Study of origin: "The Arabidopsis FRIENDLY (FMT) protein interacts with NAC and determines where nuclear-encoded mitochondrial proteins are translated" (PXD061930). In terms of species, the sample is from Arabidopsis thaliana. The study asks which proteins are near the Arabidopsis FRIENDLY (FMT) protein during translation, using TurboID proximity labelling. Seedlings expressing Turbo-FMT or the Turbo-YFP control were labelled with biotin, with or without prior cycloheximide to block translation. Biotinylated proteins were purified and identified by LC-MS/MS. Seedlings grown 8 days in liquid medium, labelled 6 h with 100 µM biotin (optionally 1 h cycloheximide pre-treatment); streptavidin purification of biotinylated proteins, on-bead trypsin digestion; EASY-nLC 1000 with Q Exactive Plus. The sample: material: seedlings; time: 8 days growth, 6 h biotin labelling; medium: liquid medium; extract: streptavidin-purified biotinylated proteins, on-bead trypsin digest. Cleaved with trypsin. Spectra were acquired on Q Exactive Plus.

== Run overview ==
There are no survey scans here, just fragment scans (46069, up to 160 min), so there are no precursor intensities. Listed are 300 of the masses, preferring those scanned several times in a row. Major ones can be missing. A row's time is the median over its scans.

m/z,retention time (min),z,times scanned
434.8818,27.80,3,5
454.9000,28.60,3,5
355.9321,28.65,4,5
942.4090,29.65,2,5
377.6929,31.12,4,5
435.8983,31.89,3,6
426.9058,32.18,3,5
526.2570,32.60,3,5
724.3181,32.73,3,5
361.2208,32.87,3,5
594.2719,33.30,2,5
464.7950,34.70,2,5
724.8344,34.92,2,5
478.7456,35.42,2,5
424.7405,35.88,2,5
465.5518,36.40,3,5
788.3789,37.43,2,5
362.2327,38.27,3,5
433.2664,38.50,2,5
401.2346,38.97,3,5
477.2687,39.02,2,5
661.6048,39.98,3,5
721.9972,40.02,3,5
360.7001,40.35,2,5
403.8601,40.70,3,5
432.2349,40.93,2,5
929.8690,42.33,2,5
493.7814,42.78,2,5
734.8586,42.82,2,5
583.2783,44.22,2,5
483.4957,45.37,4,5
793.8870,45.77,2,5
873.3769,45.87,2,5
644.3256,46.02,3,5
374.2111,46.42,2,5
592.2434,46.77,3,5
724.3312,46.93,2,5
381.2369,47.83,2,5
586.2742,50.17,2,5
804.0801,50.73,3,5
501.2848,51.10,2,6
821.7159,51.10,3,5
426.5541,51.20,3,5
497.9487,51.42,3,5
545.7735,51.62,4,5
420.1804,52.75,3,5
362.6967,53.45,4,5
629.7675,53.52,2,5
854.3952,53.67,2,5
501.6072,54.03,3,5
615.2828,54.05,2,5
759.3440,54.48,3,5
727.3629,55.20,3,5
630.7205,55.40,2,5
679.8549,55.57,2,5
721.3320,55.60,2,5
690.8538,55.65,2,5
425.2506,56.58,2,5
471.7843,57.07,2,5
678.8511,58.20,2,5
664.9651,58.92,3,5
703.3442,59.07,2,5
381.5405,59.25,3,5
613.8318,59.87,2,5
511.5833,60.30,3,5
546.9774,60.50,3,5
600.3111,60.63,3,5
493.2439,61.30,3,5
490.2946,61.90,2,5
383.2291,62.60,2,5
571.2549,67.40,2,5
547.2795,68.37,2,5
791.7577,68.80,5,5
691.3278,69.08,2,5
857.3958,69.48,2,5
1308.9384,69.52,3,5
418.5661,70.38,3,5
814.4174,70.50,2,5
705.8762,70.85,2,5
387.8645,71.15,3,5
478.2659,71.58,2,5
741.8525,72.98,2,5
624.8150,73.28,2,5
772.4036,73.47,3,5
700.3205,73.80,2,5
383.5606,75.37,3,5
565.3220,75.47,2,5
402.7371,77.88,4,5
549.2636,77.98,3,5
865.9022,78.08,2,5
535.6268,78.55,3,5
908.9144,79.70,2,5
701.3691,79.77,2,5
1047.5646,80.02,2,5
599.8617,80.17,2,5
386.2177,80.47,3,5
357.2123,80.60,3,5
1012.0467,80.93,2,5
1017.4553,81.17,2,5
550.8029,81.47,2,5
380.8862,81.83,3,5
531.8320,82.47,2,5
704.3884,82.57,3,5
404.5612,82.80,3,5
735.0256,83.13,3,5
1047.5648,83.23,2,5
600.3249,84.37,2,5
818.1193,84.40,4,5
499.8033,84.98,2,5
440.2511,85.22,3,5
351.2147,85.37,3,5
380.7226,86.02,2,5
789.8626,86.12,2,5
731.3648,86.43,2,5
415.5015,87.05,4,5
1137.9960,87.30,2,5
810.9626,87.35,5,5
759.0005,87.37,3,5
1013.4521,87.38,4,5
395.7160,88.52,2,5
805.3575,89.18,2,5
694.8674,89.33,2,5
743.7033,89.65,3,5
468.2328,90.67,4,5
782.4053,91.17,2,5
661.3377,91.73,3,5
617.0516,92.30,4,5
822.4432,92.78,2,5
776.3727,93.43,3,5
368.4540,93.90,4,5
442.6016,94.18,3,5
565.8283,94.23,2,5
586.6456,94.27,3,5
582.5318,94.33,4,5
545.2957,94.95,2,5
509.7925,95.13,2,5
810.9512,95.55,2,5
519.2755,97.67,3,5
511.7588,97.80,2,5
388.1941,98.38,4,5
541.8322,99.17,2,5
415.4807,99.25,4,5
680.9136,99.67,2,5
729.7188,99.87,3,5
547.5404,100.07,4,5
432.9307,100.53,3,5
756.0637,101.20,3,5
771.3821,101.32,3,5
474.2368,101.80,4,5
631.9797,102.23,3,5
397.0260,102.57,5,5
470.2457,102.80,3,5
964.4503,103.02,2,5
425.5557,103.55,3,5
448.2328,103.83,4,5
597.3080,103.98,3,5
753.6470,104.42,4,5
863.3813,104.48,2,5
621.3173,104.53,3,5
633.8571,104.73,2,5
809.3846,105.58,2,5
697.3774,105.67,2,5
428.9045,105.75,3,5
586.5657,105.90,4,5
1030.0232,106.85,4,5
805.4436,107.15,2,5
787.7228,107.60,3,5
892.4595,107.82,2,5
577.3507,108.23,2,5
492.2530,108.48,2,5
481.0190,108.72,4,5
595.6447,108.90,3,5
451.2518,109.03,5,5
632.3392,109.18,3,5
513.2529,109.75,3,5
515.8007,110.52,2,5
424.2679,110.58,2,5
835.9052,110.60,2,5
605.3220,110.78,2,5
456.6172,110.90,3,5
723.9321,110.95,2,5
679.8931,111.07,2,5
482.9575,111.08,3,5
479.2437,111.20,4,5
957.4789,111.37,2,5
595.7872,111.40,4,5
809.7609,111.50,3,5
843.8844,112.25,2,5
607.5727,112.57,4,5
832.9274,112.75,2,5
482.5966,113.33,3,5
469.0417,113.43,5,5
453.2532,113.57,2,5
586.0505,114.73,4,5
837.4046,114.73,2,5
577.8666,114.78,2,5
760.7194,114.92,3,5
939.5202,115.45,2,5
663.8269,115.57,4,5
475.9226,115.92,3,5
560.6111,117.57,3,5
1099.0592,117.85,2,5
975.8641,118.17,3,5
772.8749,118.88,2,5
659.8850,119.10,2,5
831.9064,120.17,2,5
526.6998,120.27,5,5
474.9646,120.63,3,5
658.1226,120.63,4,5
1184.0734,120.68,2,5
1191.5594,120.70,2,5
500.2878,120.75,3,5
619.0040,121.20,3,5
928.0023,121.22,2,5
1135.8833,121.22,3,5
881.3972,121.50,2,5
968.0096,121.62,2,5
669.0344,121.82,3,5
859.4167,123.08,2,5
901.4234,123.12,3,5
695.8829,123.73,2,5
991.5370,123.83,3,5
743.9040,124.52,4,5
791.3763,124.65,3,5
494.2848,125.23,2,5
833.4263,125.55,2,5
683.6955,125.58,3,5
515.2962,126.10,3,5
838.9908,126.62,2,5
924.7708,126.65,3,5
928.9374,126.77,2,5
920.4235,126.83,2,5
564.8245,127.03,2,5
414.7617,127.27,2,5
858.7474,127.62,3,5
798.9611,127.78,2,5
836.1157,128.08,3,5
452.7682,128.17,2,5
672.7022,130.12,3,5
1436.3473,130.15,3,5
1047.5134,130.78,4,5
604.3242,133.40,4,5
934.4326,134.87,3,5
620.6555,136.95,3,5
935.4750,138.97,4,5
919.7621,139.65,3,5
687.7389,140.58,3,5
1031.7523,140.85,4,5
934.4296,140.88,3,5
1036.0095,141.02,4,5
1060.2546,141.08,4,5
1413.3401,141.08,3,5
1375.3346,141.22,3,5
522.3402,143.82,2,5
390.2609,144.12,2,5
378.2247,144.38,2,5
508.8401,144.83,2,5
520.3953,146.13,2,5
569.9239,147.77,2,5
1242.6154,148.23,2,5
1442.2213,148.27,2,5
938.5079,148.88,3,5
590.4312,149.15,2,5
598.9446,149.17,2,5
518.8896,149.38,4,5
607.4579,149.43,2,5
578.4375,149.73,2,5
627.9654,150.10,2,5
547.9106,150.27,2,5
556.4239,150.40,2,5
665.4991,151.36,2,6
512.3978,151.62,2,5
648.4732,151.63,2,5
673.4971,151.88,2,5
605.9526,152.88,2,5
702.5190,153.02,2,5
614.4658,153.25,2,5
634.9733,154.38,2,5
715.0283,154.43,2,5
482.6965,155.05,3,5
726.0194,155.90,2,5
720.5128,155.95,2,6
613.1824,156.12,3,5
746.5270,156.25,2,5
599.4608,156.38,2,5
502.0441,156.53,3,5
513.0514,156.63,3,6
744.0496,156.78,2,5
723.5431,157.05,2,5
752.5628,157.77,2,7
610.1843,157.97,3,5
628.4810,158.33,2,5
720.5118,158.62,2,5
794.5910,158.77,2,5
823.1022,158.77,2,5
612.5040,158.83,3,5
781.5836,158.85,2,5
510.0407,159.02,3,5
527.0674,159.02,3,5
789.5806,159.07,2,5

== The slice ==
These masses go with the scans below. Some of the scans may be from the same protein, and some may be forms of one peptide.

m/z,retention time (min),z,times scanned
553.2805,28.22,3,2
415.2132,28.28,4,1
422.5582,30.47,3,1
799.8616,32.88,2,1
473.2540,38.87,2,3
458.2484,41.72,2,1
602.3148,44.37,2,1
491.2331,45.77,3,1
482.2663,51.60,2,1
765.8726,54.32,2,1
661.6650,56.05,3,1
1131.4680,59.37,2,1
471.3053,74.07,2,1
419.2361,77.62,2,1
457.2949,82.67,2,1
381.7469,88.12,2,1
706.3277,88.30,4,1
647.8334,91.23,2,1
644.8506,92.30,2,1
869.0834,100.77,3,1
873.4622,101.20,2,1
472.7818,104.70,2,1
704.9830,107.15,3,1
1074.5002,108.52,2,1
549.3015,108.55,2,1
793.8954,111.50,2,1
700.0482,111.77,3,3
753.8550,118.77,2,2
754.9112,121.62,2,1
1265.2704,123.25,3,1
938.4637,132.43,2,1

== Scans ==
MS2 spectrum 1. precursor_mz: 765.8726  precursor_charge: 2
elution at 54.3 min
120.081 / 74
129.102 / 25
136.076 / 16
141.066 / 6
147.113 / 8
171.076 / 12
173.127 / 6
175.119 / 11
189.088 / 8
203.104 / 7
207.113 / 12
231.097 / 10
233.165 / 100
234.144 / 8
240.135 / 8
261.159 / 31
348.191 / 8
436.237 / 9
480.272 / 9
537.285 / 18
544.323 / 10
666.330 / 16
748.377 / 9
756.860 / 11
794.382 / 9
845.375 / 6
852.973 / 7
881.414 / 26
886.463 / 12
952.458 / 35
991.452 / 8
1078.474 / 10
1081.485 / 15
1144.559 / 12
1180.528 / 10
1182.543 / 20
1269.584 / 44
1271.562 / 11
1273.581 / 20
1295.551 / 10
Candidate sequences:
* EKEEENDILQQR (0.90)
From: Myosin-1 (VIII-1, Q9LHE9)
Assigned peaks: 1273.581: y_10, 886.463: y_7, 1144.559: y_9, 175.119: y_1, 756.860: prec-H2O 2+, 544.323: y_4, 240.135: b_2-H2O
Probable second peptide in the scan: FLSTEASQETTTSK [z=2] - 147.113: y_1, 234.144: y_2, 261.159: b_2, 348.191: b_3, 436.237: y_4, 537.285: y_5, 666.330: y_6, 952.458: y_9, 1182.543: y_11, 1269.584: y_12

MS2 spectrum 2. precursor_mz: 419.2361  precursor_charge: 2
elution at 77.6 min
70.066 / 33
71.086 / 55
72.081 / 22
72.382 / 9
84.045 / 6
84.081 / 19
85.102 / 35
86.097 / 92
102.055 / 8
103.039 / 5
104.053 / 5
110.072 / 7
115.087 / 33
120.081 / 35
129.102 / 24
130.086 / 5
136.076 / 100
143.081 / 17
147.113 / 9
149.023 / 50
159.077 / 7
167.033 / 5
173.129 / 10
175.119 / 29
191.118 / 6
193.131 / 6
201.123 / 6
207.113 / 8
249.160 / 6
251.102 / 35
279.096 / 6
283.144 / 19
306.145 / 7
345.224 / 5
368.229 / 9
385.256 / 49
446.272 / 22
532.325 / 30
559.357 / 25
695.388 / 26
Candidate sequences:
* AAYFPIR (0.95)
From: AAA+ ATPase domain-containing protein (At5g53540, A0A654GAV3)
Assigned peaks: 136.076: immonium Y, 86.097: immonium L/I, 385.256: y_3, 120.081: immonium F, 115.087: a_2, 70.066: immonium P, 532.325: y_4, 175.119: y_1, 695.388: y_5, 143.081: b_2, 368.229: y_3-NH3, 306.145: b_3

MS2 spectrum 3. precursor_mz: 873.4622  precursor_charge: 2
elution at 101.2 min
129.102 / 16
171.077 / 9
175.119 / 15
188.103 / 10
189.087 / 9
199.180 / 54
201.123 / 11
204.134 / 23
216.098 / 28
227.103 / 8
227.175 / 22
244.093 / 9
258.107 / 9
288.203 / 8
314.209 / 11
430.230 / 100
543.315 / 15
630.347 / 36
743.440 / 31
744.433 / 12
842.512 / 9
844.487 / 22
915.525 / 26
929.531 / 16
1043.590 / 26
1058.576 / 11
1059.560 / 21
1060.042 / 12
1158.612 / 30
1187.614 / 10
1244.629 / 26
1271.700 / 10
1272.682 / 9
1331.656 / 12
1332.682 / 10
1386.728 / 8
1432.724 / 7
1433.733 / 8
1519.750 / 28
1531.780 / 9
Candidate sequences:
* ILSTSGEESVISLPEGK (0.99)
From: Myosin-1 (VIII-1, Q9LHE9)
Assigned peaks: 430.230: y_4, 199.180: a_2, 630.347: y_6, 743.440: y_7, 1519.750: y_15, 1244.629: y_12, 204.134: y_2, 227.175: b_2, 129.102: y_1-H2O, 929.531: y_9, 543.315: y_5, 1331.656: y_13, 201.123: int. LS, 1058.576: y_10, 314.209: b_3, 1187.614: y_11, 171.077: int. ST-H2O, 189.087: int. ST, 1433.733: y_14 M+1, 227.103: int. PE, 1432.724: y_14
Probable second peptide in the scan: NTGSDLDQATNELVIR [z=2] - 175.119: y_1, 216.098: b_2, 288.203: y_2, 844.487: y_7, 915.525: y_8, 1043.590: y_9, 1158.612: y_10, 1271.700: y_11, 1386.728: y_12

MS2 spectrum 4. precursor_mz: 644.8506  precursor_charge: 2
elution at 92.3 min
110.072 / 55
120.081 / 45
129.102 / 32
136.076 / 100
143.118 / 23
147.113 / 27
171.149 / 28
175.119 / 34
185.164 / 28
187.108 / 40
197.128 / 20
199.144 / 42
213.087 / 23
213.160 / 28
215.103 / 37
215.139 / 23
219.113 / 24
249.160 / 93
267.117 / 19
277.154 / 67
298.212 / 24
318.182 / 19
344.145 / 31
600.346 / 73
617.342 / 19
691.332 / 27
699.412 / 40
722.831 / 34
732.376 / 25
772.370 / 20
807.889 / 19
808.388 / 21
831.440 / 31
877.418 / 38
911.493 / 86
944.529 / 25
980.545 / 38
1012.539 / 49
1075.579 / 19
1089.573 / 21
Candidate sequences:
* YITPDVPQLSR (0.99)
From: Protein SIEVE ELEMENT OCCLUSION B (SEOB, Q9SS87)
Assigned peaks: 136.076: immonium Y, 249.160: a_2, 911.493: y_8, 600.346: y_5, 277.154: b_2, 1012.539: y_9, 699.412: y_6, 175.119: y_1

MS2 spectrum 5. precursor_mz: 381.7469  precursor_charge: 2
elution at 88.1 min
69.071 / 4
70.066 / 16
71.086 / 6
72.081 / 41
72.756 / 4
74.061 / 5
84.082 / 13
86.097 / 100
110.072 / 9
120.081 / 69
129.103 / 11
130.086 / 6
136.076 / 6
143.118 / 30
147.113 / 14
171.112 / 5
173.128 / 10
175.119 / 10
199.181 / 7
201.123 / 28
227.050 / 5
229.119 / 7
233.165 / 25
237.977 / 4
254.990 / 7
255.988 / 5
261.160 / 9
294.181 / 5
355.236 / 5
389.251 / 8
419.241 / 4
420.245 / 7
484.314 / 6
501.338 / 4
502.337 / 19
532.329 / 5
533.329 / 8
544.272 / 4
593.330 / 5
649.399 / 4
Candidate sequences: unassigned

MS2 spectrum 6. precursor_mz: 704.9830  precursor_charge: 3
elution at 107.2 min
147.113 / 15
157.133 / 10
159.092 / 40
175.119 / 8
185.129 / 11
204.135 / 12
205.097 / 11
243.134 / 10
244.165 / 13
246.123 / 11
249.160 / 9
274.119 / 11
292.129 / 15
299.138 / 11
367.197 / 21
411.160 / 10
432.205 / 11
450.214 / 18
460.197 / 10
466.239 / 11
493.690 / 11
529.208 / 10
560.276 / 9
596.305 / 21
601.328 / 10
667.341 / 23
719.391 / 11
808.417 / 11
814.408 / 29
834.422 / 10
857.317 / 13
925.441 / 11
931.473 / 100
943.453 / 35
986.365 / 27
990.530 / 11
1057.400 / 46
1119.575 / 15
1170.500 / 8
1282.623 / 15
Candidate sequences:
* ASHDESTEEAIEFATQYGK (0.99)
From: Pyruvate kinase (AXX17_At5g55530, A0A178UH02)
Assigned peaks: 1057.400: b_10, 943.453: y_8, 814.408: y_7, 986.365: b_9, 667.341: y_6, 367.197: y_3, 596.305: y_5, 147.113: y_1, 857.317: b_8, 204.135: y_2, 185.129: int. AI, 493.690: b_9 2+, 925.441: y_8-H2O, 157.133: int. AI-CO, 529.208: b_10 2+, 243.134: int. IE, 411.160: b_4, 1170.500: b_11
Probable second peptide in the scan: FGSWPDGLDSTVK [z=2] - 205.097: b_2, 292.129: b_3, 719.391: y_7, 834.422: y_8, 931.473: y_9

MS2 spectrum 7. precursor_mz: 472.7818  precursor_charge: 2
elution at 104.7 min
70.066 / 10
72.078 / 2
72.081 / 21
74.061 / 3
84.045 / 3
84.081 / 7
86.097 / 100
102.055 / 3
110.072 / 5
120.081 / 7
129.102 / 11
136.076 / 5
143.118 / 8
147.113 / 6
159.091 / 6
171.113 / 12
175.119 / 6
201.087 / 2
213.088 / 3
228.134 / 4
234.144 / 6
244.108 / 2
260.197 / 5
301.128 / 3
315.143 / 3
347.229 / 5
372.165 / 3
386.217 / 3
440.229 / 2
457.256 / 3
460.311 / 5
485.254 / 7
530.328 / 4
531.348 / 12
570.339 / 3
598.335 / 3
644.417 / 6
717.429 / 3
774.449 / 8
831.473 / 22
Candidate sequences:
* LGGWALLSK (0.99)
From: Protein SIEVE ELEMENT OCCLUSION B (SEOB, Q9SS87)
Assigned peaks: 86.097: immonium L/I, 831.473: y_8, 531.348: y_5, 171.113: b_2, 129.102: y_1-H2O, 143.118: a_2, 774.449: y_7, 84.081: immonium K-NH3, 485.254: b_5, 147.113: y_1, 234.144: y_2, 159.091: immonium W, 347.229: y_3, 460.311: y_4, 228.134: b_3, 598.335: b_6, 717.429: y_6, 372.165: int. GGWA, 315.143: int. GWA, 301.128: int. GGW, 457.256: a_5, 570.339: a_6, 244.108: int. GW

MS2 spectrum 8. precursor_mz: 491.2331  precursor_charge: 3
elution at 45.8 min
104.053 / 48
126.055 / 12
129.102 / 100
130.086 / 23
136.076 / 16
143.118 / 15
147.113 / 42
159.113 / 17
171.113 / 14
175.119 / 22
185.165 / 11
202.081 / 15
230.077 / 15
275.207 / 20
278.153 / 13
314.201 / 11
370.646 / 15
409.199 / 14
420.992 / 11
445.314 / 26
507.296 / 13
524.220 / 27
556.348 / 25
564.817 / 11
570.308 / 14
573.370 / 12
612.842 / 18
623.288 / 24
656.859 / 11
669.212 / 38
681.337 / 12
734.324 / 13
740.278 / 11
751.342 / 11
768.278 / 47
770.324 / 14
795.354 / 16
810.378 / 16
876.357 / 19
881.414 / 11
Candidate sequences:
* ADDHDDVMQGIKK (0.99)
From: Protein SIEVE ELEMENT OCCLUSION B (SEOB, Q9SS87)
Assigned peaks: 129.102: y_1-H2O, 104.053: immonium M, 768.278: b_7, 147.113: y_1, 669.212: b_6, 445.314: y_4, 556.348: y_5-NH3, 130.086: y_1-NH3, 275.207: y_2, 573.370: y_5, 740.278: a_7

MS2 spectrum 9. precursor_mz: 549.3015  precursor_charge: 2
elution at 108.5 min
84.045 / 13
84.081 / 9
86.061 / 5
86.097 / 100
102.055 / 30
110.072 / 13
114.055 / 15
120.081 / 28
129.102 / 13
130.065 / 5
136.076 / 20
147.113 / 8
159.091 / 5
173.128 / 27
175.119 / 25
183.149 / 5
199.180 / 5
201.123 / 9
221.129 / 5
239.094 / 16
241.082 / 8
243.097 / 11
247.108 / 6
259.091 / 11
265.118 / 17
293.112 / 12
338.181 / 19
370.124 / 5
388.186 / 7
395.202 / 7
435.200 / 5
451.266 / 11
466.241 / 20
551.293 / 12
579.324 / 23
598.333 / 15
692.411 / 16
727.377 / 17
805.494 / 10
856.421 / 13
Candidate sequences:
* EYLLLAGYR (0.99)
From: Uncharacterized protein T21H19_130 (T21H19_130, Q9LF07)
Assigned peaks: 86.097: immonium L/I, 102.055: a_1, 175.119: y_1, 579.324: y_5, 136.076: immonium Y, 466.241: y_4, 338.181: y_2, 265.118: a_2, 692.411: y_6, 84.045: immonium E-H2O, 293.112: b_2, 805.494: y_7, 388.186: b_3-H2O, 395.202: y_3

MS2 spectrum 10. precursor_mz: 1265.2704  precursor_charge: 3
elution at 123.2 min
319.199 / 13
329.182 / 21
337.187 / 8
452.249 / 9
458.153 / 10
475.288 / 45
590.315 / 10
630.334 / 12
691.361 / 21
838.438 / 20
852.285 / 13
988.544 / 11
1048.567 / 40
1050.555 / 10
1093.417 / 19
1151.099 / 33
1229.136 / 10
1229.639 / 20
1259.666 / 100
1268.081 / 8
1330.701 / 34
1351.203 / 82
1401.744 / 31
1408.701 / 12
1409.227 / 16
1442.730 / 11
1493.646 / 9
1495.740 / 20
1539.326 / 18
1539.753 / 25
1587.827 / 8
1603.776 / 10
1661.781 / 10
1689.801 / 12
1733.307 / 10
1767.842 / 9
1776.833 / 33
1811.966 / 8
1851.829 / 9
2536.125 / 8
Candidate sequences:
* IQSSGDESSSDPFGVTTRPEESVAAPNPLFTDGVATK (0.99)
From: Probable carboxylesterase 11 (CXE11, Q9LK21)
Assigned peaks: 1259.666: y_12, 1351.203: y_26 2+, 475.288: y_5, 1048.567: y_10, 1330.701: y_13, 1776.833: y_35 2+, 1151.099: y_22 2+, 1401.744: y_14, 329.182: b_3, 691.361: y_7, 838.438: y_8, 1495.740: y_29 2+, 1229.639: y_24 2+ M+1, 1093.417: b_11, 319.199: y_3, 630.334: y_12 2+, 1408.701: y_27 2+, 1689.801: y_33 2+, 1603.776: y_31 2+, 590.315: y_6, 1733.307: y_34 2+, 1229.136: y_24 2+, 1851.829: b_18, 1493.646: b_15, 1767.842: y_35-H2O 2+, 1587.827: y_16, 1268.081: b_25 2+

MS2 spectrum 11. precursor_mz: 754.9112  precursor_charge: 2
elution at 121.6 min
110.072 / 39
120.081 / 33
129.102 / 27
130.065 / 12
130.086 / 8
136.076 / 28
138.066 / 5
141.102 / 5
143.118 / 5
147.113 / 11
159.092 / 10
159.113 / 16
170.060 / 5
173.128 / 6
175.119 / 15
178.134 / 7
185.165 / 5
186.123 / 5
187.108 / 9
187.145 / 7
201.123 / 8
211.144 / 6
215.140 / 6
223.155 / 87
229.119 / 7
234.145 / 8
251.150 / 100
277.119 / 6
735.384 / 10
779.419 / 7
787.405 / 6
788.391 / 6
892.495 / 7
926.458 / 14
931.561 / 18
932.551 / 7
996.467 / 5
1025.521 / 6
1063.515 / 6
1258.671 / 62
Candidate sequences:
* HLPDDPLFQLVSK (0.99)
From: Citrate synthase 4, mitochondrial (CSY4, P20115) (or a close relative)
Assigned peaks: 251.150: b_2, 223.155: a_2, 1258.671: y_11, 110.072: immonium H, 120.081: immonium F, 129.102: y_1-H2O, 931.561: y_8, 159.113: int. VS-CO, 147.113: y_1, 187.108: int. VS, 234.145: y_2, 130.086: y_1-NH3, 788.391: b_7, 1063.515: b_9, 211.144: int. LP

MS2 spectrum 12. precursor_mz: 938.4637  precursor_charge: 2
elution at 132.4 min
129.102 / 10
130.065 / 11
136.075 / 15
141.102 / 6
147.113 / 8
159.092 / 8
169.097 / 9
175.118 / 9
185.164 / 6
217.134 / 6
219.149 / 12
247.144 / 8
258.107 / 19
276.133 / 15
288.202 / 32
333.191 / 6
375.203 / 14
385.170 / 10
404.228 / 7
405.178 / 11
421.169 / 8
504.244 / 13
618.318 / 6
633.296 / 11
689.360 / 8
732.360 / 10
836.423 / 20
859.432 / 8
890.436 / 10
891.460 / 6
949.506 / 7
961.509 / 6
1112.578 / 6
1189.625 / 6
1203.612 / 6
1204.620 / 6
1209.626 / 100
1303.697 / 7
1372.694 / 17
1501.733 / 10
Candidate sequences:
* VFQEYPYIFASAGDLR (0.99)
From: Vacuolar protein sorting-associated protein 9A (VPS9A, Q9LT31)
Assigned peaks: 1209.626: y_11, 288.202: y_2, 836.423: y_8, 258.107: int. QE, 1372.694: y_12, 136.075: immonium Y, 276.133: int. FQ, 375.203: b_3, 504.244: b_4, 219.149: a_2, 405.178: int. FQE, 1501.733: y_13, 175.118: y_1, 421.169: int. QEY, 689.360: y_7, 247.144: b_2, 949.506: y_9, 618.318: y_6, 1112.578: y_10

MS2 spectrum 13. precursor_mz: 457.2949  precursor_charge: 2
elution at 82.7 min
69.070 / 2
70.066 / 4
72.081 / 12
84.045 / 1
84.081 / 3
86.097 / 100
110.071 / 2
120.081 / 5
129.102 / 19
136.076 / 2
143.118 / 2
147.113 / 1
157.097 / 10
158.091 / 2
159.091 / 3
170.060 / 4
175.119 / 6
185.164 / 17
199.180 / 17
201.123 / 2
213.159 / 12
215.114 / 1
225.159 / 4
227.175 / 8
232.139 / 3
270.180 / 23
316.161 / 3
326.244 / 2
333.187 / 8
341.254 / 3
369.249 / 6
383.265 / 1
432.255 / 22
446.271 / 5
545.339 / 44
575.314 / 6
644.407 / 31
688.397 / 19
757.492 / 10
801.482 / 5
Candidate sequences:
* GVIVLVTGR (0.99)
From: Nuclear transport factor 2 (NTF2, Q9FME2)
Assigned peaks: 86.097: immonium L/I, 545.339: y_5, 644.407: y_6, 270.180: b_3, 432.255: y_4, 129.102: a_2, 185.164: int. VI-CO, 72.081: immonium V, 213.159: int. VI, 757.492: y_7, 157.097: b_2, 333.187: y_3, 175.119: y_1, 369.249: b_4, 232.139: y_2, 316.161: y_3-NH3, 341.254: a_4, 201.123: int. VT, 326.244: int. IVL, 158.091: y_1-NH3, 215.114: y_2-NH3

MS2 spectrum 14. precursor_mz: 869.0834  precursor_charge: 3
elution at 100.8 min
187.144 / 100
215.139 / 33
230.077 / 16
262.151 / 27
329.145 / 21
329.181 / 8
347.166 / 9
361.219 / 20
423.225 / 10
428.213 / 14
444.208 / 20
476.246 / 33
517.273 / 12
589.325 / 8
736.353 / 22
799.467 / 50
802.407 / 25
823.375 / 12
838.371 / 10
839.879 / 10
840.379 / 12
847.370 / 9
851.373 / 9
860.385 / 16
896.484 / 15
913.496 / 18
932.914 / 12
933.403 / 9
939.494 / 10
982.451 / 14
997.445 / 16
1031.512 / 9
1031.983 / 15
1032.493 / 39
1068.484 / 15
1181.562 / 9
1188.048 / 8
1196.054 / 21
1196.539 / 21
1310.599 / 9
Candidate sequences:
* TINDVVVSESNHELASSSPSEFEK (0.99)
From: Cytosolic sulfotransferase 17 (SOT17, Q9FZ80)
Assigned peaks: 187.144: a_2, 215.139: b_2, 736.353: y_6, 1196.054: y_22 2+, 329.145: int. NDV, 444.208: b_4, 230.077: int. ND, 997.445: y_9, 1068.484: y_10, 1031.983: y_19 2+, 428.213: int. NDVV, 982.451: y_18 2+, 932.914: y_17 2+, 823.375: y_7, 423.225: y_3, 939.494: b_9-H2O, 1181.562: y_11, 1310.599: y_12, 329.181: b_3

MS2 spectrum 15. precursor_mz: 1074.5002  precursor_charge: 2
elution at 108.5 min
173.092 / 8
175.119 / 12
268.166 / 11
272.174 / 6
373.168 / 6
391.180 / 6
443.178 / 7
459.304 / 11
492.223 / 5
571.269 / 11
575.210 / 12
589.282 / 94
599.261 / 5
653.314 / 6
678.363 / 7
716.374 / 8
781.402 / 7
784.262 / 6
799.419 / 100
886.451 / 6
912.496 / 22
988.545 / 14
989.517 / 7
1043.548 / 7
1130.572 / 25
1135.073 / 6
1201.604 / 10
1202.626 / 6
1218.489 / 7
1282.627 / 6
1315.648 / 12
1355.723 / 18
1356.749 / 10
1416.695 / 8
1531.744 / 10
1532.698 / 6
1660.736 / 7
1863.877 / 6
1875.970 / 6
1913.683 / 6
Candidate sequences:
* ATLDSEDTNASMLPLPTEDK (0.99)
From: Protein SIEVE ELEMENT OCCLUSION B (SEOB, Q9SS87)
Assigned peaks: 799.419: y_7, 589.282: y_5, 1130.572: y_10, 912.496: y_8, 1315.648: y_12, 571.269: y_5-H2O, 268.166: b_3-H2O, 1201.604: y_11, 1531.744: y_14, 1416.695: y_13, 173.092: b_2, 443.178: int. PTED, 1043.548: y_9, 781.402: y_7-H2O, 1218.489: b_12-H2O, 373.168: y_3-H2O, 391.180: y_3, 653.314: int. PLPTED, 492.223: y_4, 599.261: b_6-H2O

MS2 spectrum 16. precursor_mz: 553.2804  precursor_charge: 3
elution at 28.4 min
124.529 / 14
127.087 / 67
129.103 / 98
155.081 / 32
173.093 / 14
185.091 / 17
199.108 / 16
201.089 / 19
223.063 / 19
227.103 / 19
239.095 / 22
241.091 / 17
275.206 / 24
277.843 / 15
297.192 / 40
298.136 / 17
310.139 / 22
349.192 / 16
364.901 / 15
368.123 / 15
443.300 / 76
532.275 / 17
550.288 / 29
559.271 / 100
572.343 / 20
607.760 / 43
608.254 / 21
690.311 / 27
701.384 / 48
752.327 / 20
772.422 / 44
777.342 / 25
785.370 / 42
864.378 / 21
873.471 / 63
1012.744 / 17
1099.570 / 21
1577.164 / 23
Candidate sequences:
* KTEAEPETAEEPAKK (0.99)
From: Probable nucleolar protein 5-1 (NOP5-1, O04658)
Assigned peaks: 559.271: b_5, 129.103: y_1-H2O, 443.300: y_4, 873.471: y_8, 701.384: y_6, 772.422: y_7, 785.370: b_7, 297.192: int. PAK, 550.288: y_10 2+, 275.206: y_2, 1099.570: y_10, 572.343: y_5

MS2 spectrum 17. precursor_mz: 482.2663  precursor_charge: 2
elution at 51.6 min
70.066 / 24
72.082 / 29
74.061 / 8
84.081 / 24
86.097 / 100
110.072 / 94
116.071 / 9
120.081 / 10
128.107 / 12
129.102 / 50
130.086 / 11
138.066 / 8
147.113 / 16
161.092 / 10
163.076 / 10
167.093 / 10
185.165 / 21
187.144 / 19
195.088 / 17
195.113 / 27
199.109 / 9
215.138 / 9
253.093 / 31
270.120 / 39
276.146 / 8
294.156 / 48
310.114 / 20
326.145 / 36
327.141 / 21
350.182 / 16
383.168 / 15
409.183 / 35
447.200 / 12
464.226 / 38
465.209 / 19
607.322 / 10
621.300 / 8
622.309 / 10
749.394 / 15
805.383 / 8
Candidate sequences:
* LTANAFAQK (0.90)
From: Protein IQ-DOMAIN 31 (IQD31, Q8L4D8)
Assigned peaks: 86.097: immonium L/I, 129.102: y_1-H2O, 84.081: immonium K-NH3, 187.144: a_2, 147.113: y_1, 749.394: y_7, 130.086: y_1-NH3, 120.081: immonium F, 215.138: b_2, 74.061: immonium T

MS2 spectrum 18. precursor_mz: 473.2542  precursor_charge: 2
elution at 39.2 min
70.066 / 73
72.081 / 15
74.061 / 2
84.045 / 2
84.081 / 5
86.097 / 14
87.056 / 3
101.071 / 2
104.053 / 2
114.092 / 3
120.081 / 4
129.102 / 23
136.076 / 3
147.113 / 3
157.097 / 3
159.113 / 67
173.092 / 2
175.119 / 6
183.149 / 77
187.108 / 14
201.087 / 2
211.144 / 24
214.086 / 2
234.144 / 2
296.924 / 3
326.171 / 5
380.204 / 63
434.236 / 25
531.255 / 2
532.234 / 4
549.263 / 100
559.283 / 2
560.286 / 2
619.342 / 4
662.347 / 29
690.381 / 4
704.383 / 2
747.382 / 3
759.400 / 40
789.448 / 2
Candidate sequences:
* SVPIN(deam)GTTR (0.99)
From: Nuclear transport factor 2 (NTF2, Q9FME2)
Assigned peaks: 549.263: y_5, 183.149: int. PI-CO, 70.066: immonium P, 159.113: a_2, 380.204: y_7 2+, 759.400: y_7, 662.347: y_6, 434.236: y_4, 211.144: int. PI, 72.081: immonium V, 187.108: b_2, 86.097: immonium L/I, 175.119: y_1, 326.171: int. PIN(deam), 532.234: y_5-NH3, 531.255: y_5-H2O, 74.061: immonium T

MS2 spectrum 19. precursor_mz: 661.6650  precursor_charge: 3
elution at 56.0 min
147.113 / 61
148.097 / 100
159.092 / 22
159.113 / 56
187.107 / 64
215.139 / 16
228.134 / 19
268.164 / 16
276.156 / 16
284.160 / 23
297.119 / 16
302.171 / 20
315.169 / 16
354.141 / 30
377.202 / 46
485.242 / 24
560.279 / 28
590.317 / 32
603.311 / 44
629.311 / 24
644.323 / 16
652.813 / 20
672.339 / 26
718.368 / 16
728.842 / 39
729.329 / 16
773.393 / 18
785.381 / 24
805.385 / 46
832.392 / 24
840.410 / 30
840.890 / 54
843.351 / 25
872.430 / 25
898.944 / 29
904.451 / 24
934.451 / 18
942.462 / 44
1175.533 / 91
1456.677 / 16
Candidate sequences:
* VSVQLSHEEQQQNVTEK (0.99)
From: BEACH domain-containing protein B (BCHB, F4I9T0)
Assigned peaks: 187.107: b_2, 147.113: y_1, 159.113: a_2, 840.890: y_14-NH3 2+, 377.202: y_3, 942.462: y_16 2+, 728.842: y_12 2+, 590.317: y_5, 354.141: int. SHE, 840.410: y_14-H2O 2+, 898.944: y_15 2+, 560.279: b_10-H2O 2+, 785.381: y_13 2+, 228.134: int. VQ, 268.164: b_3-H2O, 315.169: int. SVQ, 1456.677: y_12, 718.368: y_6, 276.156: y_2

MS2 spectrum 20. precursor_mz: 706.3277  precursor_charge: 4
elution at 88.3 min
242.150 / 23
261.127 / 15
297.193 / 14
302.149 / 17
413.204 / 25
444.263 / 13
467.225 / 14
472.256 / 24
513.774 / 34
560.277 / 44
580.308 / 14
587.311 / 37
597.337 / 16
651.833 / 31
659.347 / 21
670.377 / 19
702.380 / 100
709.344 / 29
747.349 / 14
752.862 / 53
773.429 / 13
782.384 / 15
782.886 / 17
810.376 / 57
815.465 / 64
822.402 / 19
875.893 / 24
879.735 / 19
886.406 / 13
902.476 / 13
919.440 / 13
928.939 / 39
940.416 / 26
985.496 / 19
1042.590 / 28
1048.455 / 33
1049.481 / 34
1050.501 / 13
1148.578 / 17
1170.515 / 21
Candidate sequences:
* SVPSIDKSEEMDSDEFGGNRPEIQR (0.90)
From: Uncharacterized protein T21H19_130 (T21H19_130, Q9LF07)
Assigned peaks: 810.376: y_14 2+, 752.862: y_13 2+, 587.311: y_10 2+, 513.774: y_9 2+, 1048.455: y_18 2+, 651.833: y_11 2+, 709.344: y_12 2+, 940.416: y_16 2+, 413.204: int. PSID, 875.893: y_15 2+

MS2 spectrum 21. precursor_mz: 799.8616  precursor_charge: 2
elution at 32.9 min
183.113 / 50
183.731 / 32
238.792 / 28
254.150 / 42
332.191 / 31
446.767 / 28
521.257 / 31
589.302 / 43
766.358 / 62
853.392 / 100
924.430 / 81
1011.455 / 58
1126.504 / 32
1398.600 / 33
Candidate sequences:
* ISASDNSASSSASEGTK (0.90)
From: TPRXL (At2g24310, Q9ZQ36)
Assigned peaks: 853.392: y_9, 924.430: y_10, 766.358: y_8, 1011.455: y_11, 183.113: b_2-H2O, 254.150: b_3-H2O, 1398.600: y_15, 521.257: y_5

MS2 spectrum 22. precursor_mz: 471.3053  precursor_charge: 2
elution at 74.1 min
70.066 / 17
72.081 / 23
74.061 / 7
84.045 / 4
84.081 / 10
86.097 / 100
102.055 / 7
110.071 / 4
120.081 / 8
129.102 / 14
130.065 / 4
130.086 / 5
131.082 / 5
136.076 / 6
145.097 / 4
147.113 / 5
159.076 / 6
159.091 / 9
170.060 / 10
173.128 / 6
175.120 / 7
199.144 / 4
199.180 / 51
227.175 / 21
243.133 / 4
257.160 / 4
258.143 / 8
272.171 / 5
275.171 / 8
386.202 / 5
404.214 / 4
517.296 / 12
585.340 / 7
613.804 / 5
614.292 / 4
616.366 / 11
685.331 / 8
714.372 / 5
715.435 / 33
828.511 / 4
Candidate sequences:
* IIVVLEQK (0.99)
From: Autophagy-related protein 18a (ATG18A, Q93VB2)
Assigned peaks: 86.097: immonium L/I, 199.180: a_2, 715.435: y_6, 72.081: immonium V, 227.175: b_2, 129.102: y_1-H2O, 517.296: y_4, 616.366: y_5, 84.081: immonium K-NH3, 275.171: y_2, 258.143: y_2-NH3, 102.055: immonium E, 386.202: y_3-H2O, 147.113: y_1, 130.086: y_1-NH3, 257.160: y_2-H2O, 199.144: int. VV, 84.045: immonium E-H2O, 243.133: int. LE, 828.511: y_7, 404.214: y_3

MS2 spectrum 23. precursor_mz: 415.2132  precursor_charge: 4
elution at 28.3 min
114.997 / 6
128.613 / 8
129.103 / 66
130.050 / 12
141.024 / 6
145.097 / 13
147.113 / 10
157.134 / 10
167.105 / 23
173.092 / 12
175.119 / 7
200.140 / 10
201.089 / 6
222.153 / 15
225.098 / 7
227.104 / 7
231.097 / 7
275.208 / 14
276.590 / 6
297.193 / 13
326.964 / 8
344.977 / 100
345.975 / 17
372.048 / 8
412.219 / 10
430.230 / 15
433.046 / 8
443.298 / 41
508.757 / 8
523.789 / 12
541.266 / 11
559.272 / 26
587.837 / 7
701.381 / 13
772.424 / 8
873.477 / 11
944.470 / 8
Same neutral mass as scan 16, in a different charge state and at about the same time. Recurring here: that scan's b_5, y_2, y_4, y_6, y_7 and y_8.
Candidate sequences:
* KTEAEPETAEEPAKK (0.99)
From: Probable nucleolar protein 5-1 (NOP5-1, O04658)
Assigned peaks: 129.103: y_1-H2O, 443.298: y_4, 559.272: b_5, 222.153: y_4 2+, 430.230: b_4, 275.208: y_2, 297.193: int. PAK, 701.381: y_6, 541.266: b_5-H2O, 873.477: y_8, 147.113: y_1, 412.219: b_4-H2O, 772.424: y_7

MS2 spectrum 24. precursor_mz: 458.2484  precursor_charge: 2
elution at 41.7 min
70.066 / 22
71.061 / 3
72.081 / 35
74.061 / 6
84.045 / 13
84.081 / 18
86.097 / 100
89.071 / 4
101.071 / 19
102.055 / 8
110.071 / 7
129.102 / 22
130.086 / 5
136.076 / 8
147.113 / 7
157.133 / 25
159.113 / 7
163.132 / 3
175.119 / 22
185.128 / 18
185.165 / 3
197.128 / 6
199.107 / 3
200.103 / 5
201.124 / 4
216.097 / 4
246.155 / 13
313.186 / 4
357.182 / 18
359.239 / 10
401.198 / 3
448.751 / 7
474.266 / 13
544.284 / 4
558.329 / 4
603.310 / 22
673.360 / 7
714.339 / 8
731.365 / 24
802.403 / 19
Candidate sequences:
* LAQEDIAR (0.99)
From: Uncharacterized protein T21H19_130 (T21H19_130, Q9LF07)
Assigned peaks: 86.097: immonium L/I, 157.133: a_2, 731.365: y_6, 603.310: y_5, 175.119: y_1, 802.403: y_7, 101.071: immonium Q, 185.128: b_2, 357.182: y_6-H2O 2+, 246.155: y_2, 84.045: immonium E-H2O, 474.266: y_4, 359.239: y_3, 714.339: y_6-NH3, 102.055: immonium E, 200.103: int. AQ, 313.186: b_3

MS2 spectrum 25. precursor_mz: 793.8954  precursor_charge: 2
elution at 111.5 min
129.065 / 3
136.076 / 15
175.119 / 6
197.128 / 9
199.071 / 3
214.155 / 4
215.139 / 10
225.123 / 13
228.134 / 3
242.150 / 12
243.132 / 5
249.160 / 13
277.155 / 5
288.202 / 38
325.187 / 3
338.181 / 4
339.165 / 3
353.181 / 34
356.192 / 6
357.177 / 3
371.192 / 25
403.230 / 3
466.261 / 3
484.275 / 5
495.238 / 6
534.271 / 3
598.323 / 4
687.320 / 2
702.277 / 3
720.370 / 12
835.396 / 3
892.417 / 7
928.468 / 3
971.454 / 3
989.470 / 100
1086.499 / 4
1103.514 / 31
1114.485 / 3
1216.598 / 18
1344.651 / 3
Candidate sequences: none found

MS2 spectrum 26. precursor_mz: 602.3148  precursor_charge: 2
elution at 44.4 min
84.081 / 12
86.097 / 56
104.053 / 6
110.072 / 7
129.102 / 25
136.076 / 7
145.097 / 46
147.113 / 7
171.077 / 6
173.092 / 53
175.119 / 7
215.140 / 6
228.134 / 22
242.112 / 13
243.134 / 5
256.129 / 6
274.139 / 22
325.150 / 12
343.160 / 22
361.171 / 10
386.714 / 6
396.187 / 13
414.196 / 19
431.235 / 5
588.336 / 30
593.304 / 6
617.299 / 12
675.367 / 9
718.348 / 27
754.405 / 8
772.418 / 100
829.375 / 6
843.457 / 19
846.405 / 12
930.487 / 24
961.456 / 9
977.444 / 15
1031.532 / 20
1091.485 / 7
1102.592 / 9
Candidate sequences:
* TAGDLAGPSTSVK (0.75)
* another sequence or form (0.25)
From: Uncharacterized protein (C24_LOCUS6107, A0A5S9WTR4), if the peptide is right
Assigned peaks: 86.097: immonium L/I, 173.092: b_2, 145.097: a_2, 129.102: y_1-H2O, 343.160: int. GPST, 1031.532: y_11, 242.112: int. GPS, 84.081: immonium K-NH3, 675.367: y_7, 147.113: y_1, 593.304: prec-H2O 2+
Probable second peptide in the scan: INMQTADQQR [z=2] - 175.119: y_1, 228.134: b_2, 431.235: y_3, 617.299: y_5, 718.348: y_6, 846.405: y_7, 977.444: y_8, 1091.485: y_9

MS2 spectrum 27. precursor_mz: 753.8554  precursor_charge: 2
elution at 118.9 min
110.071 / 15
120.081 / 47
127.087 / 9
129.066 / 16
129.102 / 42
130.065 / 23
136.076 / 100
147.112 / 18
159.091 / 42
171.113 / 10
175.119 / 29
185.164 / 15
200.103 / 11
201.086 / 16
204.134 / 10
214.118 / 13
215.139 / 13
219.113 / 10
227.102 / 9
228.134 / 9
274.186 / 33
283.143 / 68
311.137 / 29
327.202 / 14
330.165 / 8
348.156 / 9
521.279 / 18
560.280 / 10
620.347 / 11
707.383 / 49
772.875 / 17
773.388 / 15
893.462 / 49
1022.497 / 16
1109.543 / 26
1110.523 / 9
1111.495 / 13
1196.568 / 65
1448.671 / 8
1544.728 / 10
Candidate sequences:
* YFSSEWSVAQFR (0.99)
From: Autophagy-related protein 18a (ATG18A, Q93VB2)
Assigned peaks: 136.076: immonium Y, 283.143: a_2, 1196.568: y_10, 707.383: y_6, 893.462: y_7, 120.081: immonium F, 159.091: immonium W, 175.119: y_1, 311.137: b_2, 1109.543: y_9, 521.279: y_4, 1022.497: y_8, 620.347: y_5, 200.103: int. AQ, 171.113: int. VA

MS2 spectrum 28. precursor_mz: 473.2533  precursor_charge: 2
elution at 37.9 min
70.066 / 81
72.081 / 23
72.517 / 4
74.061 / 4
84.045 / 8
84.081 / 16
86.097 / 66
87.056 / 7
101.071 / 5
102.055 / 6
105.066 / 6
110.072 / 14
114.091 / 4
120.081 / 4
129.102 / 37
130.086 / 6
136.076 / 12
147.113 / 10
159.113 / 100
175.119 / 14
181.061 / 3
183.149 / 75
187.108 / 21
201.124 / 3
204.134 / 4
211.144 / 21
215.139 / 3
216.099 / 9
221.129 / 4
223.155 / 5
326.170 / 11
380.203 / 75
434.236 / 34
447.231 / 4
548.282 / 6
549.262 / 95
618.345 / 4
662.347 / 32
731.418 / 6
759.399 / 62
Same precursor as scan 18. Recurring here: scan 18's b_2, y_1, y_4, y_5, y_6, y_7 and y_7 2+.
Candidate sequences:
* SVPIN(deam)GTTR (0.99)
From: Nuclear transport factor 2 (NTF2, Q9FME2)
Assigned peaks: 159.113: a_2, 549.262: y_5, 70.066: immonium P, 380.203: y_7 2+, 183.149: int. PI-CO, 86.097: immonium L/I, 759.399: y_7, 434.236: y_4, 662.347: y_6, 72.081: immonium V, 187.108: b_2, 211.144: int. PI, 175.119: y_1, 326.170: int. PIN(deam), 74.061: immonium T

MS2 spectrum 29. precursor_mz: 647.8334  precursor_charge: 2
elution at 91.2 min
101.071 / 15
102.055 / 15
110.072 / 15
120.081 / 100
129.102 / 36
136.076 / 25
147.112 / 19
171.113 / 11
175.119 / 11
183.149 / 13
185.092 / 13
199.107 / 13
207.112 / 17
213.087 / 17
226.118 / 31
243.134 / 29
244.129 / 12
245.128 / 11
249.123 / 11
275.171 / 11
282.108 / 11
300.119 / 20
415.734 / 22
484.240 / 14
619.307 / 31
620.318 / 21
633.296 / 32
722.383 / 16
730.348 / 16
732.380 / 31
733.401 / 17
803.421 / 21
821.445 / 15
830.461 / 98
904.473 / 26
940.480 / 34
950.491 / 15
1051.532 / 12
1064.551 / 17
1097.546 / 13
Candidate sequences:
* ETSFPLDSAISK (0.90)
From: BTB/POZ domain-containing protein (DL3960W, F4JKX0)
Assigned peaks: 120.081: immonium F, 830.461: y_8, 129.102: y_1-H2O, 415.734: y_8 2+, 620.318: y_6, 300.119: b_3-H2O, 147.112: y_1, 733.401: y_7, 213.087: b_2-H2O, 1064.551: y_10, 102.055: a_1, 484.240: int. PLDSA

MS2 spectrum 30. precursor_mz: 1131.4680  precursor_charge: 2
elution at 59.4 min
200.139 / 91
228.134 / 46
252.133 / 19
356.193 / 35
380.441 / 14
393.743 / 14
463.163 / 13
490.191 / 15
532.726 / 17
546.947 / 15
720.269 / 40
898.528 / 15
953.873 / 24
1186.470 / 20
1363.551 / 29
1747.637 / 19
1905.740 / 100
Candidate sequences:
* NIQPDSQDSYQQHPSEGDSE at M+1 (0.60)
* another sequence or form (0.40)
From: AAA+ ATPase domain-containing protein (At5g53540, A0A654GAV3), if the peptide is right
Assigned peaks: 1905.740: y_17, 200.139: a_2, 228.134: b_2, 720.269: y_7, 356.193: b_3, 1363.551: y_12

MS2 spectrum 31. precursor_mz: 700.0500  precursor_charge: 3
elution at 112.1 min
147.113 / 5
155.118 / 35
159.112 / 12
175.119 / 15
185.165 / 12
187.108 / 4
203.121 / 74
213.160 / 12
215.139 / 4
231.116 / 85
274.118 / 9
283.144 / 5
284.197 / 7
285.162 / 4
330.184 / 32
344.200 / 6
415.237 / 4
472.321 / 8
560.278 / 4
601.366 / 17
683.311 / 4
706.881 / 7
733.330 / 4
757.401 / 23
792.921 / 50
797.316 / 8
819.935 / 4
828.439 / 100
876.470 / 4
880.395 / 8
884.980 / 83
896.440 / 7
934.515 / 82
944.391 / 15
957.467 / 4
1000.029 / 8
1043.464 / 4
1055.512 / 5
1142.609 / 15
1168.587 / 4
Candidate sequences:
* VMVLAATNRPSELDEAILR (0.99)
From: AAA+ ATPase domain-containing protein (At5g53540, A0A654GAV3)
Assigned peaks: 828.439: y_15 2+, 231.116: b_2, 884.980: y_16 2+, 934.515: y_17 2+, 203.121: a_2, 792.921: y_14 2+, 330.184: b_3, 757.401: y_13 2+, 601.366: y_5, 1142.609: y_10, 175.119: y_1, 185.165: int. VL-CO, 213.160: int. VL, 1000.029: y_18 2+, 472.321: y_4, 284.197: int. VLA, 706.881: y_12 2+, 344.200: int. MVL, 415.237: int. MVLA, 876.470: y_16-NH3 2+

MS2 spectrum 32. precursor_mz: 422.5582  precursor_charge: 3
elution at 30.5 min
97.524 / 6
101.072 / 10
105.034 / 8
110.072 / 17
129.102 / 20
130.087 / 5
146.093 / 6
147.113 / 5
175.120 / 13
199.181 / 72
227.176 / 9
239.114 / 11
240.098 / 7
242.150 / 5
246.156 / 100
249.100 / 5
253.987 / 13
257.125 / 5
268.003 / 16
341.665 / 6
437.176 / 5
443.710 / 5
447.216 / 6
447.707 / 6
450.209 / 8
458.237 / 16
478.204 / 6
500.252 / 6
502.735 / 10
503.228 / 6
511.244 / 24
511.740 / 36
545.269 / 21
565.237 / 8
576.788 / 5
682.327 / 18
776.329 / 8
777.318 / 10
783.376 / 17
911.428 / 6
Candidate sequences:
* LIQQTHSPDAR (0.99)
From: Protein SIEVE ELEMENT OCCLUSION B (SEOB, Q9SS87)
Assigned peaks: 246.156: y_2, 199.181: a_2, 511.740: y_9-NH3 2+, 511.244: y_9-H2O 2+, 545.269: y_5, 682.327: y_6, 110.072: immonium H, 783.376: y_7, 458.237: y_4, 175.120: y_1, 239.114: int. TH, 101.072: immonium Q, 227.176: b_2, 911.428: y_8, 341.665: y_6 2+, 447.216: y_8-H2O 2+, 447.707: y_8-NH3 2+, 257.125: int. QQ, 437.176: int. HSPD, 576.788: y_10 2+, 242.150: int. IQ

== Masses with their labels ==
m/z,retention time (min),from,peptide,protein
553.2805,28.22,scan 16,KTEAEPETAEEPAKK,NOP5-1
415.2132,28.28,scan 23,KTEAEPETAEEPAKK,NOP5-1
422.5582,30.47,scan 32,LIQQTHSPDAR,SEOB
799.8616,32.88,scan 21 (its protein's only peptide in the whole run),ISASDNSASSSASEGTK,TPRXL (Q9ZQ36) (rests on one peptide)
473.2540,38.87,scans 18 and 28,SVPIN(deam)GTTR,NTF2
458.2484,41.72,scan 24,LAQEDIAR,Uncharacterized protein T21H19_130 (Q9LF07)
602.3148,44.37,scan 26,TAGDLAGPSTSVK (uncertain),"Uncharacterized protein (A0A5S9WTR4), if the peptide is right"
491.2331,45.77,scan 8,ADDHDDVMQGIKK,SEOB
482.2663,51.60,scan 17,LTANAFAQK,IQD31
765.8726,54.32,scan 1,EKEEENDILQQR,VIII-1
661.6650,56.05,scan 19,VSVQLSHEEQQQNVTEK,BCHB
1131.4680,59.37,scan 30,NIQPDSQDSYQQHPSEGDSE at M+1 (uncertain),"AAA+ ATPase domain-containing protein (A0A654GAV3), if the peptide is right"
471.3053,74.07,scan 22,IIVVLEQK,ATG18A
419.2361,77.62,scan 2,AAYFPIR,AAA+ ATPase domain-containing protein (A0A654GAV3)
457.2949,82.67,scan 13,GVIVLVTGR,NTF2
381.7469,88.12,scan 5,no label,-
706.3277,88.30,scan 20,SVPSIDKSEEMDSDEFGGNRPEIQR,Uncharacterized protein T21H19_130 (Q9LF07)
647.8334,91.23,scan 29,ETSFPLDSAISK,BTB/POZ domain-containing protein (F4JKX0)
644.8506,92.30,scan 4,YITPDVPQLSR,SEOB
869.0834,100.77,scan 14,TINDVVVSESNHELASSSPSEFEK,SOT17
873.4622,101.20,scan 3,ILSTSGEESVISLPEGK,VIII-1
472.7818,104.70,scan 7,LGGWALLSK,SEOB
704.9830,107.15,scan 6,ASHDESTEEAIEFATQYGK,Pyruvate kinase (A0A178UH02)
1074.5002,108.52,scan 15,ATLDSEDTNASMLPLPTEDK,SEOB
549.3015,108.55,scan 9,EYLLLAGYR,Uncharacterized protein T21H19_130 (Q9LF07)
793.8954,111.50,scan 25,no label,-
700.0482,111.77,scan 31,VMVLAATNRPSELDEAILR,AAA+ ATPase domain-containing protein (A0A654GAV3)
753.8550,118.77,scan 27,YFSSEWSVAQFR,ATG18A
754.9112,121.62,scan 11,HLPDDPLFQLVSK,CSY4 (or a close relative)
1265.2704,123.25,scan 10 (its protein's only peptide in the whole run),IQSSGDESSSDPFGVTTRPEESVAAPNPLFTDGVATK,CXE11 (rests on one peptide)
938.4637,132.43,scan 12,VFQEYPYIFASAGDLR,VPS9A

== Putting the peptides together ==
- Scans 1 and 3: 2 peptides of Myosin-1 (VIII-1, Q9LHE9). These scans cover residues 131-147 and 973-984 of its 1166 residues.
- Scans 2 and 31: 2 peptides of AAA+ ATPase domain-containing protein (At5g53540, A0A654GAV3). These scans cover residues 227-245 and 302-308 of its 403 residues. Scan 30 may belong here too.
- Scans 4, 7, 8, 15 and 32: 5 peptides of Protein SIEVE ELEMENT OCCLUSION B (SEOB, Q9SS87). These scans cover residues 46-56, 74-93, 222-232, 612-624 and 631-639 of its 740 residues.
- Scans 9, 20 and 24: 3 peptides of Uncharacterized protein T21H19_130 (T21H19_130, Q9LF07). These scans cover residues 93-100, 109-133 and 160-168 of its 1189 residues.
- Scans 13, 18 and 28: 2 peptides of Nuclear transport factor 2 (NTF2, Q9FME2). These scans cover residues 90-98 and 143-151 of its 460 residues.
- Scans 22 and 27: 2 peptides of Autophagy-related protein 18a (ATG18A, Q93VB2). These scans cover residues 178-185 and 359-370 of its 425 residues.